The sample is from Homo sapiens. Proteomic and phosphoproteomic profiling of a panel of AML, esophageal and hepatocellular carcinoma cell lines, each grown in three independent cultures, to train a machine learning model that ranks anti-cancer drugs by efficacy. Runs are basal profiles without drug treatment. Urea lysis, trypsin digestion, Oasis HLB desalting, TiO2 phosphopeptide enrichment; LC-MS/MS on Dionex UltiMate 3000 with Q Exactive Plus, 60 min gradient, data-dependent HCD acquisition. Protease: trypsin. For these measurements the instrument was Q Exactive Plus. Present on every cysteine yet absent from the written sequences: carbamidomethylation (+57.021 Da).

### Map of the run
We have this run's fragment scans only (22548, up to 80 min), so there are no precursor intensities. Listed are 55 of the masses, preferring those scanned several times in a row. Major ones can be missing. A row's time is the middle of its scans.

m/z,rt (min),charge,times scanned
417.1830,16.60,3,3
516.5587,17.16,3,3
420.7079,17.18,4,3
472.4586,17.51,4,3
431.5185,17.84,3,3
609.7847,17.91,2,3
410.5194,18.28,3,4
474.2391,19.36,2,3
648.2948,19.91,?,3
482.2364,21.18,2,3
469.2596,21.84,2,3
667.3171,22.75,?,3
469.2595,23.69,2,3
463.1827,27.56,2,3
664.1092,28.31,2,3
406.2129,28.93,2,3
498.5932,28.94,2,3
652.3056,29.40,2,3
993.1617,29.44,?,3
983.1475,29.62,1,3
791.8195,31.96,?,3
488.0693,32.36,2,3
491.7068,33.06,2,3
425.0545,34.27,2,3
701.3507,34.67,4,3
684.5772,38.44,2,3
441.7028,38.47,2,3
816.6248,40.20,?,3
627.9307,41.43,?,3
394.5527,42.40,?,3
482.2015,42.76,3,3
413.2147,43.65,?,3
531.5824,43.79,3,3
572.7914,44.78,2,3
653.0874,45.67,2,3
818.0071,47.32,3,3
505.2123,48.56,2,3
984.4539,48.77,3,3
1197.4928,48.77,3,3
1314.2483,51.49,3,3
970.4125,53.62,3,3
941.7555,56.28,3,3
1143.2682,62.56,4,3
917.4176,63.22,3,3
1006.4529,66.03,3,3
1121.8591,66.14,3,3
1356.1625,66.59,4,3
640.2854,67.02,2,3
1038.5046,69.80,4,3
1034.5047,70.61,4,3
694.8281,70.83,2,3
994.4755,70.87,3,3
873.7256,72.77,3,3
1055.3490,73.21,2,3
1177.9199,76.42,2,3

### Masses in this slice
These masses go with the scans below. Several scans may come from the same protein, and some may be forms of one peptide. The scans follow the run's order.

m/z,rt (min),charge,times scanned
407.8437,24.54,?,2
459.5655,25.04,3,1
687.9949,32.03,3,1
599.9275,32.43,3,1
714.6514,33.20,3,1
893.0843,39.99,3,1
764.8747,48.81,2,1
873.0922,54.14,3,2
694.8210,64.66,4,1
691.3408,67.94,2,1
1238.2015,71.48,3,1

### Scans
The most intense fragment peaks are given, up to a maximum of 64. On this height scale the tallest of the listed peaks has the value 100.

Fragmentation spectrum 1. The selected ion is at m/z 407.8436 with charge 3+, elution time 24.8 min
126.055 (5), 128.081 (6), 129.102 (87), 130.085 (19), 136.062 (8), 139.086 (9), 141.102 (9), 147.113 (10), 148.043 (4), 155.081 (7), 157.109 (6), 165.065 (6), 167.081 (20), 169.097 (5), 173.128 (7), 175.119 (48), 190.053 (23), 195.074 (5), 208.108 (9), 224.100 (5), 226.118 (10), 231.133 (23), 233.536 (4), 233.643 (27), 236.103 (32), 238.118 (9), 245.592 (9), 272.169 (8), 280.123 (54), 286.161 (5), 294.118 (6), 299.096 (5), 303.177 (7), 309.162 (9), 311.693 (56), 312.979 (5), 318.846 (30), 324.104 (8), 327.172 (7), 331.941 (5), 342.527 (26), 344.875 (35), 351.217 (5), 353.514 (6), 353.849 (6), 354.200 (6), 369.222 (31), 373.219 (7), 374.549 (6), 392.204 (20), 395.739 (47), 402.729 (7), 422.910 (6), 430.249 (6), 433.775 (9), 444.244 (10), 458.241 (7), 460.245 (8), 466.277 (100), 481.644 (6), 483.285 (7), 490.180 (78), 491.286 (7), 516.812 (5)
Likeliest peptide: RS(+79.97)PS(+79.97)PAPPPR (high)
What each peak is: 157.109 = y1-H2O; 175.119 = y1; 233.643 = y4 2+; 245.592 = b4-H3PO4 2+; 272.169 = y2; 294.118 = b5-H3PO4 2+; 324.104 = b2; 369.222 = y3; 466.277 = y4; 490.180 = b4-H3PO4

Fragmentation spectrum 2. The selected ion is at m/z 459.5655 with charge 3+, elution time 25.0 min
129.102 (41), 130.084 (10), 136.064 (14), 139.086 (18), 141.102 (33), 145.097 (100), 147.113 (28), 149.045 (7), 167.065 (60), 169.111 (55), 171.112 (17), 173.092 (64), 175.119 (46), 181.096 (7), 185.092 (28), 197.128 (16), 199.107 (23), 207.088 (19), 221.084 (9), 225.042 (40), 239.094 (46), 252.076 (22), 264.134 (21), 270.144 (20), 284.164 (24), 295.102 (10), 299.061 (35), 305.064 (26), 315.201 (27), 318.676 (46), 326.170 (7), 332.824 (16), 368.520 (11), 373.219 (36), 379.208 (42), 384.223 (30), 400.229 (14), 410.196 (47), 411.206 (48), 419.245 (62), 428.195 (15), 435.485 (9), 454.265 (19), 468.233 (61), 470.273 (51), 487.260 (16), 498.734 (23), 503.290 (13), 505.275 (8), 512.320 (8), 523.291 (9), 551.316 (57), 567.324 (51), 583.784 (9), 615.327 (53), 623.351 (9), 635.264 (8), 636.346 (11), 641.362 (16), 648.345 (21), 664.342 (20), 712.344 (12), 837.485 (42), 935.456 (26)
Likeliest peptide: TATPAPVEKS(+79.97)PAK (high)
What each peak is: 129.102 = y1-H2O; 130.084 = y1-NH3; 145.097 = a2; 147.113 = y1; 173.092 = b2; 270.144 = internal ATP; 315.201 = y3; 326.170 = internal PVE; 368.520 = y10 3+; 384.223 = y4-H3PO4; 419.245 = y8-H3PO4 2+; 454.265 = internal PVEK; 468.233 = y8 2+; 503.290 = y10-H3PO4 2+; 512.320 = y5-H3PO4; 641.362 = y6-H3PO4; 837.485 = y8-H3PO4; 935.456 = y8

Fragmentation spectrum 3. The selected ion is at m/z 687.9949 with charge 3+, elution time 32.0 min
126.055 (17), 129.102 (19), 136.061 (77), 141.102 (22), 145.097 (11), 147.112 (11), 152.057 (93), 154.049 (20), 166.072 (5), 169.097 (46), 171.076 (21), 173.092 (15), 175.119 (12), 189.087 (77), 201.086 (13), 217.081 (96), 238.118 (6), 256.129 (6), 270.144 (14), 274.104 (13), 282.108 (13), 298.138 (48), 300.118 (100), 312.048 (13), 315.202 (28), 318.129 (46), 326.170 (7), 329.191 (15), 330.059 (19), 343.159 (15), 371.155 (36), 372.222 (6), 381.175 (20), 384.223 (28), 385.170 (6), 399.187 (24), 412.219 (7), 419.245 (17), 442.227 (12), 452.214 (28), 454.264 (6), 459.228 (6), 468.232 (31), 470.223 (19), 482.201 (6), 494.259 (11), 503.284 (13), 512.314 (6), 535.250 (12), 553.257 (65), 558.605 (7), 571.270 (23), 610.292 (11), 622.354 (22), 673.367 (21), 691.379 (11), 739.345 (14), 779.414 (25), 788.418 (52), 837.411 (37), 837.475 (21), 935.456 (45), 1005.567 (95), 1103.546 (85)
Against scan 2, the neutral mass is about 685.29 Da heavier. Recurring here: that scan's y1, y3, y8 and y8 2+.
Likeliest peptide: SETAPAETATPAPVEKS(+79.97)PAK (high)
What each peak is: 129.102 = y1-H2O; 141.102 = internal AP-CO; 145.097 = internal TA-CO; 147.112 = y1; 169.097 = internal AP; 173.092 = internal TA; 189.087 = a2; 201.086 = internal AE; 217.081 = b2; 270.144 = internal TAP; 298.138 = internal PAE; 300.118 = b3-H2O; 315.202 = y3; 318.129 = b3; 326.170 = internal PVE; 371.155 = b4-H2O; 384.223 = y4-H3PO4; 399.187 = internal ETAP; 419.245 = y8-H3PO4 2+; 454.264 = internal PVEK; 459.228 = y8-H2O 2+; 468.232 = y8 2+; 470.223 = internal PAETA; 482.201 = y4; 494.259 = internal PAPVE; 503.284 = y10-H3PO4 2+; 512.314 = y5-H3PO4; 571.270 = internal PAETAT; 610.292 = y5; 622.354 = internal PAPVEK; 788.418 = y16-H3PO4 2+; 837.411 = y16 2+; 837.475 = y8-H3PO4; 935.456 = y8; 1005.567 = y10-H3PO4; 1103.546 = y10

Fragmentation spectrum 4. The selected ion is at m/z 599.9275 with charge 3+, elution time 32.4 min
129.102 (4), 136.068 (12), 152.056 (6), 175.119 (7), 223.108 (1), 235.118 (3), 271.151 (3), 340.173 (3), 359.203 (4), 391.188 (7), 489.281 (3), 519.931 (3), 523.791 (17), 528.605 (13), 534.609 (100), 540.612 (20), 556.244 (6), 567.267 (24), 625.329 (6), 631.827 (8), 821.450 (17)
Likeliest peptide: RNS(+79.97)TDS(+79.97)RPVSVTYR (high)
What each peak is: 175.119 = y1; 271.151 = b2; 340.173 = b3-H3PO4; 489.281 = y8 2+; 523.791 = y9-H3PO4 2+; 556.244 = b5-H3PO4; 567.267 = precursor-H3PO4 3+; 625.329 = y5; 631.827 = y11-H3PO4 2+; 821.450 = y7

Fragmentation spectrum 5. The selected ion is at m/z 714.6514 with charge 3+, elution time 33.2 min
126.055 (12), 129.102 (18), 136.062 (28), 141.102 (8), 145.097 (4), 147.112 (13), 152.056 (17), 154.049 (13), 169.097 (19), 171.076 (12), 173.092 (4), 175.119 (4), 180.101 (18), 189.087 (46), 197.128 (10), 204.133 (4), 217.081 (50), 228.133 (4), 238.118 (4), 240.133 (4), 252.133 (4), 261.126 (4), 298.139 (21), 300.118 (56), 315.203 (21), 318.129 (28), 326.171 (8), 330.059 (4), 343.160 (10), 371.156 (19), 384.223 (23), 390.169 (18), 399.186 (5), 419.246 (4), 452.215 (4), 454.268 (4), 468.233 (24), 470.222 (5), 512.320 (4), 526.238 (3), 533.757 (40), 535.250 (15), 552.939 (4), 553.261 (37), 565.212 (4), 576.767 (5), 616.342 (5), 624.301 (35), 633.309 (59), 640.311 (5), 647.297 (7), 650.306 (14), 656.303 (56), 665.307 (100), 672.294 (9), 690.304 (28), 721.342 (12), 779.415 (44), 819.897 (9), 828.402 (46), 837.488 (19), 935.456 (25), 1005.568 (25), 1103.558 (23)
Against scan 3, this peptide measures about 79.97 Da heavier. The peaks in common include that scan's b2, b3, y1, y3, y8 and y8 2+.
Likeliest peptide: SETAPAETAT(+79.97)PAPVEKS(+79.97)PAK (medium); SETAPAET(+79.97)ATPAPVEKS(+79.97)PAK (very low)
What each peak is, assuming the first: 129.102 = y1-H2O; 147.112 = y1; 189.087 = a2; 217.081 = b2; 240.133 = internal APA; 298.139 = internal PAE; 300.118 = b3-H2O; 315.203 = y3; 318.129 = b3; 326.171 = internal PVE; 371.156 = b4-H2O; 384.223 = y4-H3PO4; 399.186 = internal ETAP; 419.246 = y8-H3PO4 2+; 454.268 = internal PVEK; 468.233 = y8 2+; 470.222 = internal PAETA; 512.320 = y5-H3PO4; 828.402 = y16-H3PO4 2+; 837.488 = y8-H3PO4; 935.456 = y8; 1005.568 = y10-H3PO4

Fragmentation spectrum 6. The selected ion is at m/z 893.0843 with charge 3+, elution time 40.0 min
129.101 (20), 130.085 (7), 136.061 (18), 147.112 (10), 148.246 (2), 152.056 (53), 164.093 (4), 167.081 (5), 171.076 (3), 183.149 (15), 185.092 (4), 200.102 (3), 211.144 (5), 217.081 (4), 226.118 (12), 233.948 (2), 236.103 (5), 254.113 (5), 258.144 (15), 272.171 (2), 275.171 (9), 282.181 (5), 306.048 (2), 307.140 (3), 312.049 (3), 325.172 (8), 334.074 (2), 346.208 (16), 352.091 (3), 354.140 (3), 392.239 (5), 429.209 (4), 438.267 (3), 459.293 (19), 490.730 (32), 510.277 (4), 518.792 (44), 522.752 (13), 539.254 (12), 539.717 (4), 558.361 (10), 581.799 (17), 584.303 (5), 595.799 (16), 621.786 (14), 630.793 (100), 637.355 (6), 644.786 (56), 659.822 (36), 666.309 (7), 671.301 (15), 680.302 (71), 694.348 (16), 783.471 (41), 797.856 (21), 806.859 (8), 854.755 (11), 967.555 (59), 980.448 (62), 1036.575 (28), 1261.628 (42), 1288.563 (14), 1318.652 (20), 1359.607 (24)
Likeliest peptide: TDS(+79.97)QSVRHSPIAPSS(+79.97)PSPQVLAQK (low); TDSQSVRHS(+79.97)PIAPSS(+79.97)PSPQVLAQK (very low); TDSQS(+79.97)VRHSPIAPSS(+79.97)PSPQVLAQK (very low); T(+79.97)DSQSVRHSPIAPSS(+79.97)PSPQVLAQK (very low)
What each peak is, assuming the first: 129.101 = y1-H2O; 130.085 = y1-NH3; 147.112 = y1; 167.081 = internal SP-H2O; 183.149 = internal PI-CO; 185.092 = internal SP; 200.102 = internal AQ; 211.144 = internal PI; 217.081 = b2; 226.118 = internal PQ; 258.144 = y2-NH3; 275.171 = y2; 282.181 = internal PIA; 346.208 = y3; 352.091 = internal PSS(+79.97); 392.239 = y7 2+; 438.267 = internal PQVL; 459.293 = y4; 490.730 = b9-H3PO4 2+; 518.792 = y10-H3PO4 2+; 539.254 = b10-H3PO4 2+; 539.717 = b9 2+; 558.361 = y5; 595.799 = b11-H3PO4 2+; 644.786 = b11 2+; 659.822 = y12 2+; 671.301 = b12-H2O 2+; 680.302 = b12 2+; 783.471 = y7; 806.859 = b15-H3PO4 2+; 967.555 = y9; 980.448 = b9-H3PO4; 1036.575 = y10-H3PO4; 1261.628 = b12-H3PO4; 1288.563 = b11; 1359.607 = b12

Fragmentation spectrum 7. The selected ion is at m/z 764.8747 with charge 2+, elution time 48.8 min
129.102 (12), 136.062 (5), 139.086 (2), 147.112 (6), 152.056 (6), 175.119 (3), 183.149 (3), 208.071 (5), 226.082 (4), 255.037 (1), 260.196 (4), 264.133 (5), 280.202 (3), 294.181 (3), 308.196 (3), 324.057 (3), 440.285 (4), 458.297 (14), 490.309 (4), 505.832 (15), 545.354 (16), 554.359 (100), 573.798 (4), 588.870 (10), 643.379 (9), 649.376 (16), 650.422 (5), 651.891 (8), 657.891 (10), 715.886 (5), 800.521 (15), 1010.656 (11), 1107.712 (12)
Likeliest peptide: S(+79.97)SS(+79.97)PPILTKPTLK (low); SS(+79.97)S(+79.97)PPILTKPTLK (low)
What each peak is, assuming the first: 129.102 = y1-H2O; 147.112 = y1; 255.037 = b2; 260.196 = y2; 308.196 = internal PPI; 324.057 = b3-H3PO4; 440.285 = y4-H2O; 458.297 = y4; 505.832 = y9 2+; 545.354 = y10-H2O 2+; 554.359 = y10 2+; 588.870 = y11-H3PO4 2+; 650.422 = internal PPILTK; 715.886 = precursor-H3PO4 2+; 800.521 = y7; 1010.656 = y9; 1107.712 = y10

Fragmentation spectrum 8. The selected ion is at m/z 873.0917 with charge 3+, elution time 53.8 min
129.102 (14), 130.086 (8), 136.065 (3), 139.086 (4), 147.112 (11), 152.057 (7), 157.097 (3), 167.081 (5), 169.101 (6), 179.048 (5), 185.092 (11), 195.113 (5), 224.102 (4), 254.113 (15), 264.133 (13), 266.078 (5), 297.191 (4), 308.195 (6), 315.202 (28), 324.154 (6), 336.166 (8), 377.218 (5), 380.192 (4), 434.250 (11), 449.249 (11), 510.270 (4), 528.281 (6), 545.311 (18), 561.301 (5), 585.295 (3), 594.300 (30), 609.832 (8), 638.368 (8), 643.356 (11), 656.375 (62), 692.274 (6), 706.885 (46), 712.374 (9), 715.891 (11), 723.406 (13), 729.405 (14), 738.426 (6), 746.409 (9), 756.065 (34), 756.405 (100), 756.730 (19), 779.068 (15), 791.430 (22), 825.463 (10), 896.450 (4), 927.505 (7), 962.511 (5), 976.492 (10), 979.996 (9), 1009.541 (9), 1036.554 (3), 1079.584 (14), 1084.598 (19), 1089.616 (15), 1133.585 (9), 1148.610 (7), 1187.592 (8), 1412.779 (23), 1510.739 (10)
Likeliest peptide: SPS(+79.97)PPLPTHIPPEPPRT(+79.97)PPFPAK (medium); S(+79.97)PSPPLPTHIPPEPPRT(+79.97)PPFPAK (very low)
What each peak is, assuming the first: 129.102 = y1-H2O; 130.086 = y1-NH3; 147.112 = y1; 157.097 = a2; 167.081 = b2-H2O; 185.092 = b2; 195.113 = internal PP; 254.113 = b3-H3PO4; 297.191 = y3-H2O; 308.195 = internal PPL; 315.202 = y3; 324.154 = internal PPE; 336.166 = internal PTH; 449.249 = internal LPTH; 510.270 = internal PPFPA; 545.311 = y10-H3PO4 2+; 561.301 = b6-H3PO4; 585.295 = y10-H2O 2+; 594.300 = y10 2+; 609.832 = y11-H3PO4 2+; 643.356 = internal PPLPTH; 656.375 = y6; 706.885 = y13-H3PO4 2+; 756.065 = y20 3+; 979.996 = y17 2+; 1009.541 = b10-H3PO4; 1084.598 = y20-H3PO4 2+; 1089.616 = y10-H3PO4; 1133.585 = y20 2+; 1187.592 = y10; 1510.739 = y13

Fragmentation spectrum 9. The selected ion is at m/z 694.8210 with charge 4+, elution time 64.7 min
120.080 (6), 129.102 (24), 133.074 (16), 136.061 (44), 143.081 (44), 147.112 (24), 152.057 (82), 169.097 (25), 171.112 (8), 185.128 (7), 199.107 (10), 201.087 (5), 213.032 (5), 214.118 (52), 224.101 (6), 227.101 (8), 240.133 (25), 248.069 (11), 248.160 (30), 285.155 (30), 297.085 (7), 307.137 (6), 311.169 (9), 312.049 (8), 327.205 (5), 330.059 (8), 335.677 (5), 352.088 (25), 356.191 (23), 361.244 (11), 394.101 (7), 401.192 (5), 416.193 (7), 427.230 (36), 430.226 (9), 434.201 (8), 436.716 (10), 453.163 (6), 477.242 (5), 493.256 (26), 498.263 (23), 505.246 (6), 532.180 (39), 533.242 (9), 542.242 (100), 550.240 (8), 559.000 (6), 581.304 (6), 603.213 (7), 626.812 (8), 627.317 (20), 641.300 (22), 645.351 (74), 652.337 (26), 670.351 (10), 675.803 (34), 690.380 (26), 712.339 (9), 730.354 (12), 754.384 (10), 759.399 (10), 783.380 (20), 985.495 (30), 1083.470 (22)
Likeliest peptide: AAAAAAAATM(+15.99)ALAAPS(+79.97)SPTPES(+79.97)PTMLTK picked at isotope +1 (fairly high)
What each peak is: 129.102 = y1-H2O; 143.081 = b2; 147.112 = y1; 169.097 = internal AP; 171.112 = internal PT-CO; 185.128 = internal AL; 199.107 = internal PT; 214.118 = b3; 227.101 = internal PE; 240.133 = internal AAP; 248.160 = y2; 285.155 = b4; 352.088 = internal PS(+79.97)S; 356.191 = b5; 361.244 = y3; 394.101 = internal PES(+79.97); 427.230 = b6; 493.256 = y9-H3PO4 2+; 498.263 = b7; 533.242 = y9-H2O 2+; 542.242 = y9 2+; 652.337 = b9-H2O; 670.351 = b9; 675.803 = y12-H2O 2+; 690.380 = y6; 759.399 = y7-H3PO4; 985.495 = y9-H3PO4; 1083.470 = y9

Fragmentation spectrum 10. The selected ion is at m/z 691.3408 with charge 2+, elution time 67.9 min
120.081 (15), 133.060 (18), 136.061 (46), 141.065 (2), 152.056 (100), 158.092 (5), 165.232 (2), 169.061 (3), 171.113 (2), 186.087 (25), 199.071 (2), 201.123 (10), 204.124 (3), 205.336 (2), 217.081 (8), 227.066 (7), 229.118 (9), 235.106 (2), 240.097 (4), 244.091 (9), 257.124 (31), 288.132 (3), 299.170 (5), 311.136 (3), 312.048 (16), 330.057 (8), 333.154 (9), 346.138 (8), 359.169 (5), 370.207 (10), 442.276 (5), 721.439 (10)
Likeliest peptide: ANALYTHS(+79.97)RLR (very low); ANALY(+79.97)THSRLR (very low); ANALYT(+79.97)HSRLR (very low)
What each peak is, assuming the first: 158.092 = a2; 169.061 = b2-NH3; 186.087 = b2; 240.097 = b3-NH3; 257.124 = b3; 299.170 = internal NAL; 370.207 = b4

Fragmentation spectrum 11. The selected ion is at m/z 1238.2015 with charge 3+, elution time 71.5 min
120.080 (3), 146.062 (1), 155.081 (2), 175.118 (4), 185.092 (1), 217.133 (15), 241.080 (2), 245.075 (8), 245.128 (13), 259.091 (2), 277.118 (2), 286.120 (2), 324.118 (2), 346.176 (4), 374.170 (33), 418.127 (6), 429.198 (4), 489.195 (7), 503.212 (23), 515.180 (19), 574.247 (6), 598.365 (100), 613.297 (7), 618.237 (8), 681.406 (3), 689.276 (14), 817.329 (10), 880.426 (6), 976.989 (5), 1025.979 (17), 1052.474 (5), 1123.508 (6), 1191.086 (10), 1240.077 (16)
Likeliest peptide: (+42.01)-MEDPFEEADQPTTEPGMVLDSVEAGDTT(+79.97)PPTKR (fairly high)
What each peak is: 120.080 = immonium F; 146.062 = a1; 155.081 = internal PG; 175.118 = y1; 217.133 = internal PF-CO; 241.080 = internal EE-H2O; 245.075 = internal ED; 245.128 = internal PF; 259.091 = internal EE; 277.118 = internal FE; 286.120 = internal PGM; 374.170 = internal PFE; 418.127 = b3; 429.198 = internal PTTE; 489.195 = internal EDPF; 503.212 = internal PFEE; 515.180 = b4; 574.247 = internal PFEEA; 598.365 = y5; 613.297 = internal PGMVLD; 681.406 = y6-H3PO4; 689.276 = internal PFEEAD; 880.426 = y7; 976.989 = y19-H3PO4 2+; 1025.979 = y19 2+; 1052.474 = y9; 1123.508 = y10; 1191.086 = y23-H3PO4 2+; 1240.077 = y23 2+

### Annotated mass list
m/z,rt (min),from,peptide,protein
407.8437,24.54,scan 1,RS(+79.97)PS(+79.97)PAPPPR,SRRM1
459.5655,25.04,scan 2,TATPAPVEKS(+79.97)PAK,H1-5
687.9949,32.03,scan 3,SETAPAETATPAPVEKS(+79.97)PAK,H1-5
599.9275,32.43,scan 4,RNS(+79.97)TDS(+79.97)RPVSVTYR,WDR20
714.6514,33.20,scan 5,SETAPAETAT(+79.97)PAPVEKS(+79.97)PAK (site uncertain),H1-5
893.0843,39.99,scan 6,TDS(+79.97)QSVRHSPIAPSS(+79.97)PSPQVLAQK (site uncertain),INCENP
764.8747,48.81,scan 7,S(+79.97)SS(+79.97)PPILTKPTLK (site uncertain),KAT6A
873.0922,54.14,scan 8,SPS(+79.97)PPLPTHIPPEPPRT(+79.97)PPFPAK (site uncertain),PHACTR4
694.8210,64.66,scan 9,AAAAAAAATM(+15.99)ALAAPS(+79.97)SPTPES(+79.97)PTMLTK picked at isotope +1,INCENP
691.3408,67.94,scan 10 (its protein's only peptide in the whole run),ANALYTHS(+79.97)RLR (only a guess),"FAM83B, if the peptide is right (rests on one peptide)"
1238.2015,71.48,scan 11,(+42.01)-MEDPFEEADQPTTEPGMVLDSVEAGDTT(+79.97)PPTKR,PHACTR4

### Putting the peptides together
- Scans 2, 3 and 5: 2 peptides of Histone H1.5 (H1-5, P16401). These scans cover residues 2-21 of its 226 residues.
- Scans 6 and 9: 2 peptides of Inner centromere protein (INCENP, Q9NQS7). These scans cover residues 127-154 and 298-321 of its 918 residues.
- Scans 8 and 11: 2 peptides of Phosphatase and actin regulator 4 (PHACTR4, Q8IZ21). These scans cover residues 1-33 and 342-364 of its 702 residues.